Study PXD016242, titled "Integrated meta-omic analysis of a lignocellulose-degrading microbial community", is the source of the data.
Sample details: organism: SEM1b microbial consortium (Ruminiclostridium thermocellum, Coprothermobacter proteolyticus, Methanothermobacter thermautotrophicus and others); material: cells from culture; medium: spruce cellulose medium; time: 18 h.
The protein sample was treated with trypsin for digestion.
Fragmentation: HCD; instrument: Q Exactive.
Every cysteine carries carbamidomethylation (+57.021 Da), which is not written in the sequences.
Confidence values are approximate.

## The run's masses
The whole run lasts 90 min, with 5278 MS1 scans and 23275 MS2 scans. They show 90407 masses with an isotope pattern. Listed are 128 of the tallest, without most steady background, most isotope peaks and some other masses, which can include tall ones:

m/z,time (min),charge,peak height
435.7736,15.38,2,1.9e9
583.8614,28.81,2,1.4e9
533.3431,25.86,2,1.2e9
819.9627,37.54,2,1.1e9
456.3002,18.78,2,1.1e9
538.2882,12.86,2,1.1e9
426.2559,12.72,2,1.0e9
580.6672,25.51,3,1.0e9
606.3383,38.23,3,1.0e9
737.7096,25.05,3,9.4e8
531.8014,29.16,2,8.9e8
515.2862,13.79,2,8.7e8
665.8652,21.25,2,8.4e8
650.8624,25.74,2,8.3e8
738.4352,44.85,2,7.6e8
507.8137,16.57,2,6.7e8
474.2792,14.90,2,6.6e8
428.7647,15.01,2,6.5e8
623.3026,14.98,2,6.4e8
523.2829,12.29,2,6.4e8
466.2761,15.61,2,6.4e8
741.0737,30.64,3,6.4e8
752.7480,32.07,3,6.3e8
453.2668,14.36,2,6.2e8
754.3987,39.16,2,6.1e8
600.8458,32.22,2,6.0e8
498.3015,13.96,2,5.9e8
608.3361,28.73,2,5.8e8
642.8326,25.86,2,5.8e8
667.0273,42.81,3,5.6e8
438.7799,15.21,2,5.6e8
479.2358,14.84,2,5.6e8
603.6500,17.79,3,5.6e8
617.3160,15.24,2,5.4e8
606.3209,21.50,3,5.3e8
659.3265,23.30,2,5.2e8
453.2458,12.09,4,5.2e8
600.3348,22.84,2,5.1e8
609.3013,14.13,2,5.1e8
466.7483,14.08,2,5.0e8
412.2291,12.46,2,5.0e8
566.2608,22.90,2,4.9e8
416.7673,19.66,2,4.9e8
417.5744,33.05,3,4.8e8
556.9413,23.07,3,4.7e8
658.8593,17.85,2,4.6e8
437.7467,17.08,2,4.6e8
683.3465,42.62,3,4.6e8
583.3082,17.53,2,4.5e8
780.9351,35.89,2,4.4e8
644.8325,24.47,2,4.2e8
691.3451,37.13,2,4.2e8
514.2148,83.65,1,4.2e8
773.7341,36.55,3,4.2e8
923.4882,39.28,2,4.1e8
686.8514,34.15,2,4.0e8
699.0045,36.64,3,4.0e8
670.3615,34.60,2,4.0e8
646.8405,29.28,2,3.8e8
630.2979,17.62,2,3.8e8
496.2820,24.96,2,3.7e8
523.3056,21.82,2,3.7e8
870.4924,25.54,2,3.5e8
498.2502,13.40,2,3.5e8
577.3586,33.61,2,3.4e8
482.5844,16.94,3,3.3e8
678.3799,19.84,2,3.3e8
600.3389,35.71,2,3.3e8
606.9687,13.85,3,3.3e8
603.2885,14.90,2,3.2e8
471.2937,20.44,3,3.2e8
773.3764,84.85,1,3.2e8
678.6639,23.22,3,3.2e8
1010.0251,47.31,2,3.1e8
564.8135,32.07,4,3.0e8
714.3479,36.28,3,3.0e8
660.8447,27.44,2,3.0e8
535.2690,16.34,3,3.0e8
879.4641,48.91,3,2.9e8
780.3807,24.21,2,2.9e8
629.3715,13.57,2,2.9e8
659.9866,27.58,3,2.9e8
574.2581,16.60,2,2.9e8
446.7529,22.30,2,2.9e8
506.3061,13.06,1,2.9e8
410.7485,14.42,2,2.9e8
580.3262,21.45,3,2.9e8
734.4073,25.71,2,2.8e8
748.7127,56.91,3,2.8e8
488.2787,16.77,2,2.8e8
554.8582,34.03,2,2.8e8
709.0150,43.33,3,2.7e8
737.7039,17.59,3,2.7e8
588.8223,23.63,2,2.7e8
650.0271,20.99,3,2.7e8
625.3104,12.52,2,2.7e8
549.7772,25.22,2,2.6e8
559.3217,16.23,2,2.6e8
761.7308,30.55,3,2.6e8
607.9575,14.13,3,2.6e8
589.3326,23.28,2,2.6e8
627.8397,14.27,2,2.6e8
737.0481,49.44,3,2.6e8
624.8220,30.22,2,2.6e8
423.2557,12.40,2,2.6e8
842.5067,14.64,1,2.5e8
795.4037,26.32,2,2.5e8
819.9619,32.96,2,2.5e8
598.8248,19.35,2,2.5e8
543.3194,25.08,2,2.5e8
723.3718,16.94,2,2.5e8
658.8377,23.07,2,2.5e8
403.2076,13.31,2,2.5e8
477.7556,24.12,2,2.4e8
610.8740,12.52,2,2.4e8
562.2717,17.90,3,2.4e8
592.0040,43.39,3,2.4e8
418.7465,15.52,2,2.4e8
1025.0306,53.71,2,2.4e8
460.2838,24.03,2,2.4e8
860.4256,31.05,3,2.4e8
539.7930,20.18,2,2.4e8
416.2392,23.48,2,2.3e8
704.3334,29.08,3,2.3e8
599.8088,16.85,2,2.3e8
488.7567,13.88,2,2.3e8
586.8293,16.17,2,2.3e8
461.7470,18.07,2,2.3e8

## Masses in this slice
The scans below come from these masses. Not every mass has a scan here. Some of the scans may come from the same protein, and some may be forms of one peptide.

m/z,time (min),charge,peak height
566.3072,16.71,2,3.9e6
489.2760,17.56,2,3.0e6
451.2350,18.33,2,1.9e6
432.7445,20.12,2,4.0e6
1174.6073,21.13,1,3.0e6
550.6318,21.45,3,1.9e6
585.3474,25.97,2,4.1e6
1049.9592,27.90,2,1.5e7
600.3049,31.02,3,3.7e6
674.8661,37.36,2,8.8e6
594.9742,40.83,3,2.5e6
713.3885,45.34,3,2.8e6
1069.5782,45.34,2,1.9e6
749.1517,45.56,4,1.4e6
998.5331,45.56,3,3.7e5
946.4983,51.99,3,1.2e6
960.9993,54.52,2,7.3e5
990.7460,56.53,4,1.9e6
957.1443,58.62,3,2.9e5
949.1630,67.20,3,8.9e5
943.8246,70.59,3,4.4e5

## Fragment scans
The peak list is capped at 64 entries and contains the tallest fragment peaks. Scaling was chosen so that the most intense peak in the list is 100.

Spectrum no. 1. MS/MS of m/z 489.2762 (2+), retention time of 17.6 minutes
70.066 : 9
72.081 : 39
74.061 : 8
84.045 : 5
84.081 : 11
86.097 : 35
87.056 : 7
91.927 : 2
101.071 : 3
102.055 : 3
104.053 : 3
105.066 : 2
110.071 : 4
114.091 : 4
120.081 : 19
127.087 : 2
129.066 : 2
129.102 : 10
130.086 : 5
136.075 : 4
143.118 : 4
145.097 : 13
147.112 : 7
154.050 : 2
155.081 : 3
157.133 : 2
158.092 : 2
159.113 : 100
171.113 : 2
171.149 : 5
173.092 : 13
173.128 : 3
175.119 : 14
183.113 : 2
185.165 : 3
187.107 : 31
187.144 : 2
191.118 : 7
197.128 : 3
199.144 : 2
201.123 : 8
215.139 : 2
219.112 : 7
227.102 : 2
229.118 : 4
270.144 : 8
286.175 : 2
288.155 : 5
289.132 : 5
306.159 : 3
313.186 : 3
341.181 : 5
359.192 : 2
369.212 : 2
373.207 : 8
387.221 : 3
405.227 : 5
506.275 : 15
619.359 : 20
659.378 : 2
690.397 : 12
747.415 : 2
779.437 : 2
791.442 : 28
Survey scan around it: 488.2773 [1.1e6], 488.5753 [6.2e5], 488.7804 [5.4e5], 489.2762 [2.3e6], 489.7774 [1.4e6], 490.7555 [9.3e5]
Peaks accounted for:
mz,ion
72.081,Imm-V
74.061,Imm-T
86.097,Imm-L/I
104.053,Imm-M
145.097,int. TA-CO
155.081,int. TA-H2O
158.092,y1-NH3
159.113,a2
173.092,int. TA
173.128,int. VT-CO
175.119,y1
183.113,int. VT-H2O
187.107,b2
187.144,int. LT-CO
197.128,int. LT-H2O
201.123,int. VT
215.139,int. LT
270.144,b3-H2O
286.175,int. TAL
288.155,b3
289.132,y2-NH3
306.159,y2
341.181,b4-H2O
359.192,b4
387.221,y7-H2O^2
405.227,y3
506.275,y4
619.359,y5
690.397,y6
791.442,y7
Candidates: {"SVTALTVMR": 0.95}

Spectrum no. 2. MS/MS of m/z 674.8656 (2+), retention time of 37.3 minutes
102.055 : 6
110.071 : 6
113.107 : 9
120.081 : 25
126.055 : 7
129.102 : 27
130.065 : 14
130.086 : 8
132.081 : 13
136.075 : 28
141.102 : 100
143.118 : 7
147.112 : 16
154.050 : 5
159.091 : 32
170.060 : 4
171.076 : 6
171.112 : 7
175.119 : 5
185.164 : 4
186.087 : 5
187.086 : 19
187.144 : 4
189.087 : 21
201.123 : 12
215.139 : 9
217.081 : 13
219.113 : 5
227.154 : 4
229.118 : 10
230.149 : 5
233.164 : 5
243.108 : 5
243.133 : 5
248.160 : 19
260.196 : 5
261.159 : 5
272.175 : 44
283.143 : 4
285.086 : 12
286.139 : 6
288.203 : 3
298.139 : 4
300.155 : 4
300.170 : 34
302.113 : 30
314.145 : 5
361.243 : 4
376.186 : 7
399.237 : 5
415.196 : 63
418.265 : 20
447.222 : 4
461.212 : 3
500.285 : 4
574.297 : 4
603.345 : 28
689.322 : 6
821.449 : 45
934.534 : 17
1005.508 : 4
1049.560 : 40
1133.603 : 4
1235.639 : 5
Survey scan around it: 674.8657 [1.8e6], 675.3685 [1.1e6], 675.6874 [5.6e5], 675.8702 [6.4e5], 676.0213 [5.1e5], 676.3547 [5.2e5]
Peaks accounted for:
mz,ion
120.081,Imm-F
129.102,y1-H2O
130.086,y1-NH3
143.118,int. GI-CO
147.112,y1
159.091,Imm-W
171.112,int. GI
186.087,int. GQ
187.144,int. IT-CO
201.123,int. DI-CO
215.139,int. IT
219.113,int. FA
229.118,int. DI
230.149,y2-H2O
233.164,int. IF-CO
243.108,int. GQG
248.160,y2
261.159,int. IF
272.175,a2
300.170,b2
302.113,int. WD
314.145,int. AGQG
361.243,y3
376.186,int. DIF
415.196,b3
418.265,y4
447.222,int. DIFA
603.345,y6
821.449,y8
934.534,y9
1049.560,y10
1235.639,y11
Candidates: {"IWDIFAGQGITK": 0.99}

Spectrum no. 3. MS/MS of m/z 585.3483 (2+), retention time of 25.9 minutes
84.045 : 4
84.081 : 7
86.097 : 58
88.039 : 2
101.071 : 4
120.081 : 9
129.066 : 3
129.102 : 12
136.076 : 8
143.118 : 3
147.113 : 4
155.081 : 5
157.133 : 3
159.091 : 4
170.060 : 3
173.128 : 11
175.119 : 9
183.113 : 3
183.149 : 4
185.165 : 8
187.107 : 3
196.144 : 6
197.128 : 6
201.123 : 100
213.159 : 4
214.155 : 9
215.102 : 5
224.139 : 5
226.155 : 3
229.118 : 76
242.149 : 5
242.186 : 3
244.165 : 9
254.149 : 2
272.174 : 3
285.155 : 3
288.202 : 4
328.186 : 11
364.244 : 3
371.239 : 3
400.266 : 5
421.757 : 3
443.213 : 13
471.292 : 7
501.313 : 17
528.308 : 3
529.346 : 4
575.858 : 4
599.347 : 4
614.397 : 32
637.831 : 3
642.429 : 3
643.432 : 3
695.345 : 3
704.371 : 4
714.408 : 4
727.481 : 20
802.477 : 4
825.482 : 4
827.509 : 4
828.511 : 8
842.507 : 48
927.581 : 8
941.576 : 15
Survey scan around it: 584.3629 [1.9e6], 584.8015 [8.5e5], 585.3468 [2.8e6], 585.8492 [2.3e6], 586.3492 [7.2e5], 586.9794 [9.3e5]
Peaks accounted for:
mz,ion
84.081,Imm-K-NH3
86.097,Imm-L/I
88.039,a1
129.102,y1-H2O
147.113,y1
185.165,int. LV-CO
187.107,int. VD-CO
201.123,a2
213.159,int. LV
215.102,int. VD
226.155,y2-H2O
229.118,b2
244.165,y2
328.186,b3
364.244,y6^2
371.239,int. LTR
400.266,y3
421.757,y7^2
443.213,b4
471.292,y8^2
501.313,y4
614.397,y5
727.481,y6
825.482,y7-NH3
842.507,y7
941.576,y8
Candidates: {"DLVDILTRPK": 0.99}

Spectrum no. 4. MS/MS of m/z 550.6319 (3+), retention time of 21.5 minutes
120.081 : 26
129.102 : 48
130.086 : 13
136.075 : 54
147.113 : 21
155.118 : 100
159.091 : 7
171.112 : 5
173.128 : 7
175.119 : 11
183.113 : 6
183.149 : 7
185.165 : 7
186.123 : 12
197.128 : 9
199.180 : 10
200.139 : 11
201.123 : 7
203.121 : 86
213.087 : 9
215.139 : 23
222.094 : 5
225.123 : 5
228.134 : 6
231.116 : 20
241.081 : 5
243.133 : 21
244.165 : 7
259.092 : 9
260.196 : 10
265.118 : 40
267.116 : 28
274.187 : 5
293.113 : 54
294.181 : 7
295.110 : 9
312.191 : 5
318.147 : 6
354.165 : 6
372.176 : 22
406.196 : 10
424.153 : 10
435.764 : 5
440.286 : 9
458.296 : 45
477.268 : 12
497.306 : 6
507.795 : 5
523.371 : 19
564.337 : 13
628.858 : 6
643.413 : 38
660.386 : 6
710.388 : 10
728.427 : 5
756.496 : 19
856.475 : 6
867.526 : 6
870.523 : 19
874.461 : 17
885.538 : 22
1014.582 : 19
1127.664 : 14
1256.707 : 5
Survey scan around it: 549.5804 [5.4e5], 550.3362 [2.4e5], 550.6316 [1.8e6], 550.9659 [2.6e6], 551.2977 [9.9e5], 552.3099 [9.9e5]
Peaks accounted for:
mz,ion
129.102,y1-H2O
130.086,y1-NH3
136.075,Imm-Y
147.113,y1
203.121,a2
231.116,b2
260.196,y2
294.181,int. PTL-H2O
312.191,int. PTL
354.165,int. ELE-H2O
372.176,int. ELE
406.196,int. YEL
424.153,int. MYE
440.286,y4-H2O
458.296,y4
507.795,y9^2
564.337,y10^2
628.858,y11^2
643.413,y6
710.388,y12^2
756.496,y7
867.526,y8-H2O
885.538,y8
1014.582,y9
1127.664,y10
1256.707,y11
Candidates: {"VMYELEEIGKPTLK": 0.99}

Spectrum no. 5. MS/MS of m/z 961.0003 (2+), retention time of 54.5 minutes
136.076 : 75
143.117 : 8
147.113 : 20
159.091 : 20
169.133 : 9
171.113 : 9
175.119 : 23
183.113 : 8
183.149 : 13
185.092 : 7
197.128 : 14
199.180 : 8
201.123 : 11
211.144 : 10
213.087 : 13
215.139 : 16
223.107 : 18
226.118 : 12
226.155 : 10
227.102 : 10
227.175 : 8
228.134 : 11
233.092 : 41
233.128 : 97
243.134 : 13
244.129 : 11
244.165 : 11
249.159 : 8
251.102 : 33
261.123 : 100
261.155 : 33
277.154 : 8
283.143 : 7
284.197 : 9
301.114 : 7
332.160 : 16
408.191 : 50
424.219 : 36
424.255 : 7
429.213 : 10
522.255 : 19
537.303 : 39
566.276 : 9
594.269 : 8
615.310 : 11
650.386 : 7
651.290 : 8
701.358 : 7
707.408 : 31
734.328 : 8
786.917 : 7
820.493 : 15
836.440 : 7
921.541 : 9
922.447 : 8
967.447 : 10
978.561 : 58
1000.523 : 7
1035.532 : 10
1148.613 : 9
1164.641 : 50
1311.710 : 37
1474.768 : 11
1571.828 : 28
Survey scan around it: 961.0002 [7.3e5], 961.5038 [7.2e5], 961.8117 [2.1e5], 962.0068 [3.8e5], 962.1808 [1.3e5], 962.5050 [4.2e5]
Peaks accounted for:
mz,ion
136.076,Imm-Y
143.117,int. LG-CO
147.113,y1
159.091,Imm-W
169.133,int. VP-CO
171.113,int. LG
197.128,int. VP
199.180,int. IL-CO
215.139,int. TL
223.107,a2
227.175,int. IL
233.092,b2-H2O
233.128,int. PY-CO
244.129,y2-NH3
249.159,int. LY-CO
251.102,b2
261.123,int. PY
261.155,y2
277.154,int. LY
284.197,int. LGI
332.160,b3-H2O
408.191,int. PYF
424.219,y3
429.213,b4-H2O
537.303,y4
594.269,int. PYFW
650.386,y5
651.290,int. PYFWG
707.408,y6
820.493,y7
921.541,y8
978.561,y9
1164.641,y10
1311.710,y11
1474.768,y12
1571.828,y13
Candidates: {"YSVPYFWGTLGILYNK": 0.99}

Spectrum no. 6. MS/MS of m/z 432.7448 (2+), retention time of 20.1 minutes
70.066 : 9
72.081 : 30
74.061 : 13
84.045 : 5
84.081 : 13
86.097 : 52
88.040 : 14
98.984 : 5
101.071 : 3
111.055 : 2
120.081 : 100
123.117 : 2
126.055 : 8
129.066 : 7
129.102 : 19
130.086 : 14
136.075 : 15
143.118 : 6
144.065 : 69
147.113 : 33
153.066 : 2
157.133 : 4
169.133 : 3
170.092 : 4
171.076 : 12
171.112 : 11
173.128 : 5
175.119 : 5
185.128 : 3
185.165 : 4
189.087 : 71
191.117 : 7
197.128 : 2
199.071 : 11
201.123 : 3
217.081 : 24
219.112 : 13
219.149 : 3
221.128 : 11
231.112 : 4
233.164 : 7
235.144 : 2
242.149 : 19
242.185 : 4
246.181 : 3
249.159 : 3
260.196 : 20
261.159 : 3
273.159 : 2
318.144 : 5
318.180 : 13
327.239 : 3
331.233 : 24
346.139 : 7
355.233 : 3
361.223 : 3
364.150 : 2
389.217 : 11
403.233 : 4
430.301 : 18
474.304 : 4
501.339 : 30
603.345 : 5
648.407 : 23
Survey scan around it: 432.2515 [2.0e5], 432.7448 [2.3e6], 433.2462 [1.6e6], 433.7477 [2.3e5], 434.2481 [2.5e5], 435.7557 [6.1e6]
Peaks accounted for:
mz,ion
72.081,Imm-V
74.061,Imm-T
84.081,Imm-K-NH3
86.097,Imm-L/I
88.040,a1
120.081,Imm-F
129.102,y1-H2O
130.086,y1-NH3
143.118,int. AV-CO
147.113,y1
157.133,int. AL-CO
171.112,int. AV
185.128,int. AL
189.087,a2
191.117,int. FA-CO
199.071,b2-H2O
217.081,b2
219.112,int. FA
242.149,int. AVA
242.185,y2-H2O
260.196,y2
318.180,int. FAV
331.233,y3
346.139,b3-H2O
355.233,int. AVAL
364.150,b3
389.217,int. FAVA
430.301,y4
501.339,y5
648.407,y6
Candidates: {"DTFAVALK": 0.99}

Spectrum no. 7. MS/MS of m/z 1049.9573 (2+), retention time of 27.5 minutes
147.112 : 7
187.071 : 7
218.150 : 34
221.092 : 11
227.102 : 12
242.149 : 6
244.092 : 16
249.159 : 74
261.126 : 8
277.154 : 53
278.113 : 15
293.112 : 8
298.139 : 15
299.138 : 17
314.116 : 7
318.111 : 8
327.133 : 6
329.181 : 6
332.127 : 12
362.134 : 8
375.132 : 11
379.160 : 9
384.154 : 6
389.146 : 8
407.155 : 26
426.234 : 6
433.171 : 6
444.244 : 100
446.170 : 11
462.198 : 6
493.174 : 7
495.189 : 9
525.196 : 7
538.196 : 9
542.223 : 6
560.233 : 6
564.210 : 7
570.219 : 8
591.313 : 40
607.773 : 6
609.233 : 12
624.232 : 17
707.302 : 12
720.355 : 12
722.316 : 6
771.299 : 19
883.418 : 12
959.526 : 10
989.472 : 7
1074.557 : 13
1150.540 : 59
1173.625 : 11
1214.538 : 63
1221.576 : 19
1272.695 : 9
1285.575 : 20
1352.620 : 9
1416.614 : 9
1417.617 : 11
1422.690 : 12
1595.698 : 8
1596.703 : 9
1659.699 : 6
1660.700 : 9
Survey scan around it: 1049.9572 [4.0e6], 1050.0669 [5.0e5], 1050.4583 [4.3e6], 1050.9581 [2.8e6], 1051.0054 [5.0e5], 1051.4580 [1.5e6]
Peaks accounted for: nothing assigned
Candidates: no confident match

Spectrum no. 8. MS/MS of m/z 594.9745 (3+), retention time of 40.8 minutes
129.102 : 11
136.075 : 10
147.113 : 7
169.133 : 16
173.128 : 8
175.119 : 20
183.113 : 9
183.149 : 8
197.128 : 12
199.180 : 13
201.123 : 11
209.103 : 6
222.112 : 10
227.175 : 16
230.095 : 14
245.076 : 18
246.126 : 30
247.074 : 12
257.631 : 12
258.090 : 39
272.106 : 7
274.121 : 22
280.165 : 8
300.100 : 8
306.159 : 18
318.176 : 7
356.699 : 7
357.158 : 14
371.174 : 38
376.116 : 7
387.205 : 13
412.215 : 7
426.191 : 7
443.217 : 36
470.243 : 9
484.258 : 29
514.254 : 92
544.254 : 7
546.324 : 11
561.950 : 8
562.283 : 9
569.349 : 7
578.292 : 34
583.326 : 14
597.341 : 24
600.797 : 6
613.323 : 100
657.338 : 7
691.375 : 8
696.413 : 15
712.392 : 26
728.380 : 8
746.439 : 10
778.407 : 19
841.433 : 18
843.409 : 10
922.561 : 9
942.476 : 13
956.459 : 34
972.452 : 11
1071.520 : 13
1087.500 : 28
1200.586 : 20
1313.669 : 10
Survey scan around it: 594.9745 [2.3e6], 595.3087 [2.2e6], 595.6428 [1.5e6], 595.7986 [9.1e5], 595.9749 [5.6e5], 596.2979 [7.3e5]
Peaks accounted for:
mz,ion
169.133,a2
175.119,y1
197.128,b2
199.180,int. IL-CO
209.103,int. AH
222.112,y3^2
227.175,int. IL
230.095,int. PC-CO
245.076,int. DE
246.126,int. CI-CO
247.074,int. MD
257.631,y4^2
258.090,int. PC
274.121,int. CI
306.159,y2
356.699,y6^2
357.158,b3
371.174,int. PCI
376.116,int. MDE
387.205,int. CIL
412.215,y7-H2O^2
426.191,y3-NH3
443.217,y3
470.243,b4
484.258,int. PCIL
514.254,y4
544.254,y9^2
561.950,y14^3
562.283,y14^3 iso1
583.326,b5
597.341,int. PCILL
600.797,y10^2
613.323,y5
657.338,y11^2
696.413,b6
712.392,y6
728.380,int. PCILLM
841.433,y7
942.476,b8
956.459,y8
1071.520,b9
1087.500,y9
1200.586,y10
1313.669,y11
Candidates: {"VPCILLMDEVVAHMR": 0.99}

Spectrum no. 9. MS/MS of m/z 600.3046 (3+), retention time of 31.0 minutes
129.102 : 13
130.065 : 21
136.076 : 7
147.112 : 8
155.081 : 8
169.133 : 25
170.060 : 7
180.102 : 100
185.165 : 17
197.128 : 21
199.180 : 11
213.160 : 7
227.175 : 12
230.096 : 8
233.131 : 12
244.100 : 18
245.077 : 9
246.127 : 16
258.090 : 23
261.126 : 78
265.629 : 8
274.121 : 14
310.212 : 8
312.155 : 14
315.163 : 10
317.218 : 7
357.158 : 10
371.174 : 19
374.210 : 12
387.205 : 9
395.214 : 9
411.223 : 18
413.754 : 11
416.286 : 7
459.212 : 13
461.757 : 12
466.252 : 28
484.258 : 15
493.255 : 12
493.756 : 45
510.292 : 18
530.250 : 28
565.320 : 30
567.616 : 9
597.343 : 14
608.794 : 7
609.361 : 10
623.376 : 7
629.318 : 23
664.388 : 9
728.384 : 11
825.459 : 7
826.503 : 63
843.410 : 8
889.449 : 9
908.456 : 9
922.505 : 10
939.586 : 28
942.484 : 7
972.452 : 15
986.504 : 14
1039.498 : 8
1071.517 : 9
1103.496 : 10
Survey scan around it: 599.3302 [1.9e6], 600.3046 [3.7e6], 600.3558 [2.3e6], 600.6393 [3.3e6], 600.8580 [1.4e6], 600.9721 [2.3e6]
Against scan 8, this peptide measures about 15.99 Da heavier. Shared peaks include scan 8's b2, b3, b8 and b9. Shifted by that mass, divided by the ion's charge: that scan's y3 to 459.212, y4 to 530.250, y4^2 to 265.629, y5 to 629.318, y6 to 728.384.
Peaks accounted for:
mz,ion
169.133,a2
197.128,b2
265.629,y4^2
315.163,y5^2
357.158,b3
371.174,int. PCI
387.205,int. CIL
395.214,y3-CH4SO
459.212,y3
466.252,y4-CH4SO
484.258,int. PCIL
530.250,y4
565.320,b5-H2O
597.343,int. PCILL
608.794,y10^2
629.318,y5
664.388,y6-CH4SO
728.384,y6
908.456,y8-CH4SO
942.484,b8
972.452,y8
1039.498,y9-CH4SO
1071.517,b9
1103.496,y9
Candidates: {"VPCILLMDEVVAHM(+15.99)R": 0.99}

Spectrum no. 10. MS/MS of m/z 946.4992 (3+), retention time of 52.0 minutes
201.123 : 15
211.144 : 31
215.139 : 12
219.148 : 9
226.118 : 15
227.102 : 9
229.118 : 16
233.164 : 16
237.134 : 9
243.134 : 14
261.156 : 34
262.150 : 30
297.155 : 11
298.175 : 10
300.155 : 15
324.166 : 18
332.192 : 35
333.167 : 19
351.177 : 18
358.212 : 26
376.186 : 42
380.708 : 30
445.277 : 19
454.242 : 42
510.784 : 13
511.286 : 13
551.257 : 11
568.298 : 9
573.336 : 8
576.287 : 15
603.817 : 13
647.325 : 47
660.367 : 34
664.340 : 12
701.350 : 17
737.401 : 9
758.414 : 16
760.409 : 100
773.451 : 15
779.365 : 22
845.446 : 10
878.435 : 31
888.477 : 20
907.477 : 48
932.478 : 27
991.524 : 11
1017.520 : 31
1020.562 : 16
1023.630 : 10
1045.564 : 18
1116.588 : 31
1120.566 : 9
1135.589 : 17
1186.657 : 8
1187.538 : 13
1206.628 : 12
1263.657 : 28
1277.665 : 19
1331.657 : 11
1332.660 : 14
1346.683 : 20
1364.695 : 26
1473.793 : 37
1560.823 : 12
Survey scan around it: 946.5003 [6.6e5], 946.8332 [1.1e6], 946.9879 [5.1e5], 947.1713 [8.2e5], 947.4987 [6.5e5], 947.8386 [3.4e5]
Peaks accounted for:
mz,ion
201.123,int. IS
211.144,int. PL
226.118,int. PQ
229.118,int. ID
237.134,b2
261.156,y2
297.155,int. PQA
298.175,int. SPL
300.155,int. IDA
324.166,b6^2
332.192,y3
333.167,b3-H2O
351.177,b3
358.212,int. PLF
376.186,int. FID
380.708,b7^2
445.277,y4
454.242,b8^2
510.784,b9^2
511.286,b9^2 iso1
568.298,b10^2
573.336,y5
576.287,b5
603.817,b11^2
647.325,b6
660.367,y6
701.350,int. PLFVED
737.401,y13^2
760.409,b7
773.451,y7
888.477,y8
907.477,b8
1017.520,y9
1020.562,b9
1116.588,y10
1135.589,b10
1206.628,b11
1263.657,y11
1277.665,b12
1346.683,b13-H2O
1364.695,b13
1473.793,y13
1560.823,y14
Candidates: {"HVNPQAIFIDAASPLFVEDISQIANK": 0.99}

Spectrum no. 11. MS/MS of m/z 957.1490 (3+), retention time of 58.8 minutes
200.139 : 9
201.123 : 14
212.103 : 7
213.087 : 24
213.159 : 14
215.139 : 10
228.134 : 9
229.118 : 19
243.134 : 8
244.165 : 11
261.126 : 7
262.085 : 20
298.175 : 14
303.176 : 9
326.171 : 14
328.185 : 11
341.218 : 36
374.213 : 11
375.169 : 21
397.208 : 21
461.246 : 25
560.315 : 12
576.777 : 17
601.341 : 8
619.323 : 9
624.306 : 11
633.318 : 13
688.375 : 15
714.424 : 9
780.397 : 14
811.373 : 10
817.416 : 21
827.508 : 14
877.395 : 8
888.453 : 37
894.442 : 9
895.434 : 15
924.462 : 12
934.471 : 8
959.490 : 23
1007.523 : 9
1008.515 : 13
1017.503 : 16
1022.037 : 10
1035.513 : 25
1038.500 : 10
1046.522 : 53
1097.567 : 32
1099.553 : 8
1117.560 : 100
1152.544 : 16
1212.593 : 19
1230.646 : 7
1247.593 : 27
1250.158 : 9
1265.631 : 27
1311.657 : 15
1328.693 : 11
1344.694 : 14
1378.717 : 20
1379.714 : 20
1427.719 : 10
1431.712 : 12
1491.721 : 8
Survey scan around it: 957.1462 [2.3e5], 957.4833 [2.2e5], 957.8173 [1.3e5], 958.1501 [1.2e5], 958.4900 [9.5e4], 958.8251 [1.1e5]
Peaks accounted for:
mz,ion
200.139,int. NI-CO
201.123,b2
228.134,int. NI
261.126,int. IM(+15.99)
262.085,int. M(+15.99)N
303.176,y3
341.218,int. NLI
374.213,y4
375.169,int. IM(+15.99)N
461.246,y5
560.315,y6
576.777,b10^2
633.318,b11^2
688.375,y7
811.373,b7
817.416,y8
888.453,y9
924.462,b8
959.490,y10
1038.500,b9
1046.522,y11
1099.553,y12-H2O
1117.560,y12
1152.544,b10
1230.646,y13
1265.631,b11
1344.694,y14
1378.717,b12
1379.714,b12 iso1
1427.719,y15-CH4SO
1491.721,y15
Candidates: {"LSEMVHNINNLIM(+15.99)NIASAAEQVSAGAR": 0.99}

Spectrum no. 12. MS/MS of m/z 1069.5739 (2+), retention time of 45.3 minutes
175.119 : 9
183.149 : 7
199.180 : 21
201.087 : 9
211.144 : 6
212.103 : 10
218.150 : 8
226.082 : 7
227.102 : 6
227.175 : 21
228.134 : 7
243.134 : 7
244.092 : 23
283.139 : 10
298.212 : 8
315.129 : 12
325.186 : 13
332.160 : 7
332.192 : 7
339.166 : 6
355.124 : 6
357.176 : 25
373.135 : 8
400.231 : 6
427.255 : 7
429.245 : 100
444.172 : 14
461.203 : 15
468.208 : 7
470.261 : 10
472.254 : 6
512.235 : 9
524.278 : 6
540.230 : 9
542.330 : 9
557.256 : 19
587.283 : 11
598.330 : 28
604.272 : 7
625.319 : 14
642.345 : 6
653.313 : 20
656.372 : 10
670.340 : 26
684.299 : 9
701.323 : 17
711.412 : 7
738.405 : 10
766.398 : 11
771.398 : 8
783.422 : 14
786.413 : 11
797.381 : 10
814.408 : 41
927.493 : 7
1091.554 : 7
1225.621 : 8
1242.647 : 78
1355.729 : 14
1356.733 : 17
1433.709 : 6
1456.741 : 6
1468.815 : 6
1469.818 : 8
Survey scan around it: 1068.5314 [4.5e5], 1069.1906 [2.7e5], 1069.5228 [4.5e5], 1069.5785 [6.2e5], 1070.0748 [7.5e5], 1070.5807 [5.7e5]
Peaks accounted for:
mz,ion
183.149,int. LP-CO
199.180,a2
201.087,int. AE
211.144,int. LP
212.103,int. PN
218.150,y2
226.082,int. EN-H2O
227.175,b2
228.134,int. LN
243.134,int. EL
244.092,int. EN
283.139,int. PNA
298.212,b3
315.129,int. AEN
325.186,int. PLN
332.192,y3
339.166,int. NEL-H2O
355.124,int. ENE-H2O
357.176,int. NEL
373.135,int. ENE
427.255,b4
429.245,y4
444.172,int. AENE
470.261,int. NELL
472.254,int. PLNF
542.330,y5
587.283,int. PLNFD
642.345,a6
653.313,b6-NH3
656.372,y6
670.340,b6
701.323,int. PLNFDN
766.398,b7-NH3
771.398,y7
783.422,b7
1225.621,y11-NH3
1242.647,y11
1355.729,y12
1356.733,y12 iso1
1468.815,y13
1469.818,y13 iso1
Candidates: {"LIAENELLPLNFDNIPNAK": 0.99}

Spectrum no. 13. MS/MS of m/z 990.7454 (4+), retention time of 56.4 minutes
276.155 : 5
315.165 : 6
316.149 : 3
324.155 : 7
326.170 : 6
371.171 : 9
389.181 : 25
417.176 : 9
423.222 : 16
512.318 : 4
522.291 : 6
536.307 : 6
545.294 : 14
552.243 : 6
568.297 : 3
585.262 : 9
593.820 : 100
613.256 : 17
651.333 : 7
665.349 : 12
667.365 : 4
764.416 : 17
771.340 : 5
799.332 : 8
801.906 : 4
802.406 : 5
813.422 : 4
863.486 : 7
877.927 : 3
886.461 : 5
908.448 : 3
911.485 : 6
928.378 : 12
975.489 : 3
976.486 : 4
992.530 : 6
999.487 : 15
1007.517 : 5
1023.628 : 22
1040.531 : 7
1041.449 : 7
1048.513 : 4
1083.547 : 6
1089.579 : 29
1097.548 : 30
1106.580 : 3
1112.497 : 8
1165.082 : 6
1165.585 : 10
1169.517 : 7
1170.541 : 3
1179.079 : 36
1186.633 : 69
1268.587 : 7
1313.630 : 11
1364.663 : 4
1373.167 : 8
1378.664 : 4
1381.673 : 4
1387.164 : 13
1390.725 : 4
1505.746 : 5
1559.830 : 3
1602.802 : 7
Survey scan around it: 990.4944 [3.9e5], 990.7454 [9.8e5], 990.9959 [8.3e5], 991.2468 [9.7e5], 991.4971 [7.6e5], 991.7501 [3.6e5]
Peaks accounted for:
mz,ion
276.155,y2
423.222,y3
585.262,b11^2
613.256,b6
771.340,a7
799.332,b7
928.378,b8
1112.497,b10
1169.517,b11
1268.587,b12
Candidates: {"DTTTGHWELAGVVLDRPFPVYPN(+0.98)GFPAEIINEFEK": 0.45, "DTTTGHWELAGVVLDRPFPVYPNGFPAEIINEFEK as its M+1 isotope": 0.35, "DTTTGHWELAGVVLDRPFPVYPNGFPAEIIN(+0.98)EFEK": 0.10}

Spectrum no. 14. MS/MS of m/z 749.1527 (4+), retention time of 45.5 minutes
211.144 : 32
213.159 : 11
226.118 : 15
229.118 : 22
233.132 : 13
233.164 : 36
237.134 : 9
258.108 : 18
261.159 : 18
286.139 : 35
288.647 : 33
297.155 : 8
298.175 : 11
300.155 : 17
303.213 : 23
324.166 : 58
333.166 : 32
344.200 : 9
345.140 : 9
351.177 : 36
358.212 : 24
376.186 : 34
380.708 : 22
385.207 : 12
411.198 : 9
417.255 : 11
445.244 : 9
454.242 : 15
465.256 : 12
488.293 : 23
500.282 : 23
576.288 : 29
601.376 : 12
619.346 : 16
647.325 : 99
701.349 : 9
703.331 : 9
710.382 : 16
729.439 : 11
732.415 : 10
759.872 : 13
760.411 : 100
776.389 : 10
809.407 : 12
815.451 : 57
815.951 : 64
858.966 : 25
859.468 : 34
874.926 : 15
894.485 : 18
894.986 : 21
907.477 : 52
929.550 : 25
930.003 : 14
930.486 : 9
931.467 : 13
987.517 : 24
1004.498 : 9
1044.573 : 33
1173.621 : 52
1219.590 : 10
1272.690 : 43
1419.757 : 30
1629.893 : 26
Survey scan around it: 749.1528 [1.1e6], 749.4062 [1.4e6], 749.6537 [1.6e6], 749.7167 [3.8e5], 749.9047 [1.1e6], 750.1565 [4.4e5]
Against scan 10, this peptide measures about 156.11 Da heavier. Shared peaks include that scan's b3, b5, b6, b6^2, b7, b7^2, b8 and b8^2. Shifted by that mass: that scan's y2 to 417.255 (y3 here), y3 to 488.293 (y4 here), y4 to 601.376 (y5 here), y5 to 729.439 (y6 here), y7 to 929.550 (y8 here).
Peaks accounted for:
mz,ion
211.144,int. PL
226.118,int. PQ
229.118,int. ID
233.164,int. IF-CO
237.134,b2
258.108,int. DAA
261.159,int. IF
288.647,b5^2
297.155,int. PQA
298.175,int. SPL
300.155,int. IDA
303.213,y2
324.166,b6^2
333.166,b3-H2O
345.140,int. DAAS
351.177,b3
358.212,int. PLF
376.186,int. FID
380.708,b7^2
411.198,int. NPQA
417.255,y3
445.244,int. SPLF
454.242,b8^2
488.293,y4
576.288,b5
601.376,y5
647.325,b6
701.349,int. PLFVED
710.382,y12^2
729.439,y6
732.415,a7
760.411,b7
815.451,y14^2
815.951,y14^2 iso1
858.966,y15^2
859.468,y15^2 iso1
894.485,y16^2
894.986,y16^2 iso1
907.477,b8
929.550,y8
930.003,y17^2
987.517,y18^2
1044.573,y9
1173.621,y10
1272.690,y11
1419.757,y12
1629.893,y14
Candidates: {"HVNPQAIFIDAASPLFVEDISQIANKR": 0.99}

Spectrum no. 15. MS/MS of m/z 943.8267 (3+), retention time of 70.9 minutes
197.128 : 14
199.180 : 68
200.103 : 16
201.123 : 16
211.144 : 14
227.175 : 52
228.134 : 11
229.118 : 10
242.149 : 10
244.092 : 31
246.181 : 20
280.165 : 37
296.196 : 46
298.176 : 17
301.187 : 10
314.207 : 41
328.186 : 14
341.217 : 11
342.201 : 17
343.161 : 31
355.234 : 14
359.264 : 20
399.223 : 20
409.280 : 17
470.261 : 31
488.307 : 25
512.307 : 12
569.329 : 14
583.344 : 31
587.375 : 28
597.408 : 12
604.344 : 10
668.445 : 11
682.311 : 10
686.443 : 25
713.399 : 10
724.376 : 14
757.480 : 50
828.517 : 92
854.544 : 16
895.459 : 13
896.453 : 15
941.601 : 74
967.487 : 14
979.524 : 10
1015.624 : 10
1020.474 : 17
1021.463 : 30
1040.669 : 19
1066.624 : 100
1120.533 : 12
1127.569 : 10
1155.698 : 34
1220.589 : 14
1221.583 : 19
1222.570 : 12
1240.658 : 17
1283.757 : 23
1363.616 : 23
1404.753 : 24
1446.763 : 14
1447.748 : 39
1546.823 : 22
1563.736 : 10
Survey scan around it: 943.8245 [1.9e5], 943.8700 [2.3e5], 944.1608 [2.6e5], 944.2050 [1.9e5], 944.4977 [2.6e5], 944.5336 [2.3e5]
Peaks accounted for:
mz,ion
200.103,b2
246.181,y2
896.453,y7
967.487,y8
1404.753,y12
Candidates: {"AQVDEAVASLIEQAPLVQAYLMDQVK": 0.60}

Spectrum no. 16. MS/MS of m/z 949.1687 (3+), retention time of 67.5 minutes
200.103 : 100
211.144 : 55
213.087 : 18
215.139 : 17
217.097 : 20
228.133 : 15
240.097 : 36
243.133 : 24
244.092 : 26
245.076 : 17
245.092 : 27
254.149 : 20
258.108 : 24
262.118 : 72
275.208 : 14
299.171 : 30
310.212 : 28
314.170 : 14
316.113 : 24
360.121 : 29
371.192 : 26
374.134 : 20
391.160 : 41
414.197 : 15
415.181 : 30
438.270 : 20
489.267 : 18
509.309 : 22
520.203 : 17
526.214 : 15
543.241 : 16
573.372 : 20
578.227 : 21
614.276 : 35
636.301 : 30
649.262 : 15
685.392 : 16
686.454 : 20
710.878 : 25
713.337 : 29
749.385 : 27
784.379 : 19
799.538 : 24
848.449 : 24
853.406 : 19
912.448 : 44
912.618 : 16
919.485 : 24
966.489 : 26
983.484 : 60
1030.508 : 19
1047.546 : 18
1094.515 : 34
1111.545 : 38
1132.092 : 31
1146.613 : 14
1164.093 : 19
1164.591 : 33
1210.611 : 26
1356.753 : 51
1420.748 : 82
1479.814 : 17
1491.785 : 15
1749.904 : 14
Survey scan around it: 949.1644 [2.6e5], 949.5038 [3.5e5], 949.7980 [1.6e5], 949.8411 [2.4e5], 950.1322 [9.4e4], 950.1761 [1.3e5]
Peaks accounted for:
mz,ion
200.103,b2
299.171,b3
310.212,int. PLV
316.113,int. DEA
371.192,int. IEQ
414.197,b4
415.181,int. VDEA
438.270,int. PLVQ
489.267,y4
509.309,int. PLVQA
526.214,b5-NH3
543.241,b5
614.276,b6
636.301,y5
710.878,y12^2
749.385,y6
784.379,b8
848.449,y7-CH4SO
853.406,b9-H2O
912.448,y7
919.485,y8-CH4SO
966.489,b10-H2O
983.484,y8
1047.546,y9-CH4SO
1094.515,y9-NH3
1111.545,y9
1146.613,y10-CH4SO
1210.611,y10
1356.753,y12-CH4SO
1420.748,y12
1491.785,y13
Candidates: {"AQVDEAVASLIEQAPLVQAYLM(+15.99)DQVK": 0.90}

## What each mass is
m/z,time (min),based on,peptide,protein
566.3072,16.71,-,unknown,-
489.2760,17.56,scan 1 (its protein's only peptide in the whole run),SVTALTVMR,appD (rests on one peptide)
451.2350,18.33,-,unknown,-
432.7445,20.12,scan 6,DTFAVALK,Extracellular solute-binding protein family 1 (A3DDF3)
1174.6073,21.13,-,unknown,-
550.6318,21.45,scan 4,VMYELEEIGKPTLK,CobW/HypB/UreG nucleotide-binding domain-containing protein (B5Y9F3)
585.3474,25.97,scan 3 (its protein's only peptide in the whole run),DLVDILTRPK,clpX (rests on one peptide)
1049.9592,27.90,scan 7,unknown,-
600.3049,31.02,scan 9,VPCILLMDEVVAHM(+15.99)R,korA
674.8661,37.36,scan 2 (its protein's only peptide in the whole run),IWDIFAGQGITK,drm (rests on one peptide)
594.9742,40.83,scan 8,VPCILLMDEVVAHMR,korA
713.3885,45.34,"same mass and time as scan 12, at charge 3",LIAENELLPLNFDNIPNAK,Extracellular solute-binding protein family 1 (A3DDF3)
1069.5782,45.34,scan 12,LIAENELLPLNFDNIPNAK,Extracellular solute-binding protein family 1 (A3DDF3)
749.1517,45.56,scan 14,HVNPQAIFIDAASPLFVEDISQIANKR,CobW/HypB/UreG nucleotide-binding domain-containing protein (B5Y9F3)
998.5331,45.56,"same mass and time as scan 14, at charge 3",HVNPQAIFIDAASPLFVEDISQIANKR,CobW/HypB/UreG nucleotide-binding domain-containing protein (B5Y9F3)
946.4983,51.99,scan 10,HVNPQAIFIDAASPLFVEDISQIANK,CobW/HypB/UreG nucleotide-binding domain-containing protein (B5Y9F3)
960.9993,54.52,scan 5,YSVPYFWGTLGILYNK,Extracellular solute-binding protein family 1 (A3DDF3)
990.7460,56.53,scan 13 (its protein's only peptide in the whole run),DTTTGHWELAGVVLDRPFPVYPN(+0.98)GFPAEIINEFEK (uncertain),drm (rests on one peptide)
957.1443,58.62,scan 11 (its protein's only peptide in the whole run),LSEMVHNINNLIM(+15.99)NIASAAEQVSAGAR,Methyl-accepting chemotaxis sensory transducer (A3DFJ7) (rests on one peptide)
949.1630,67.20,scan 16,AQVDEAVASLIEQAPLVQAYLM(+15.99)DQVK,Extracellular solute-binding protein family 1 (A3DDF3)
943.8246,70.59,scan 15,AQVDEAVASLIEQAPLVQAYLMDQVK (uncertain),"Extracellular solute-binding protein family 1 (A3DDF3), if the peptide is right"

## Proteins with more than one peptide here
- Scans 2 and 13: 2 peptides of Phosphopentomutase (drm, U4Q9C7, Tepidanaerobacter acetatoxydans). These scans cover residues 85-119 and 241-252 of its 395 residues.
- Scans 4, 10 and 14: 3 peptides of CobW/HypB/UreG nucleotide-binding domain-containing protein (COPRO5265_1089, B5Y9F3, Coprothermobacter proteolyticus). These scans cover residues 287-313 and 416-429 of its 438 residues.
- Scans 5, 6, 12 and 16: 4 peptides of Extracellular solute-binding protein family 1 (Cthe_0747, A3DDF3, Acetivibrio thermocellus). These scans cover residues 95-113, 130-145, 175-182 and 194-219 of its 354 residues. Scan 15 may belong here too.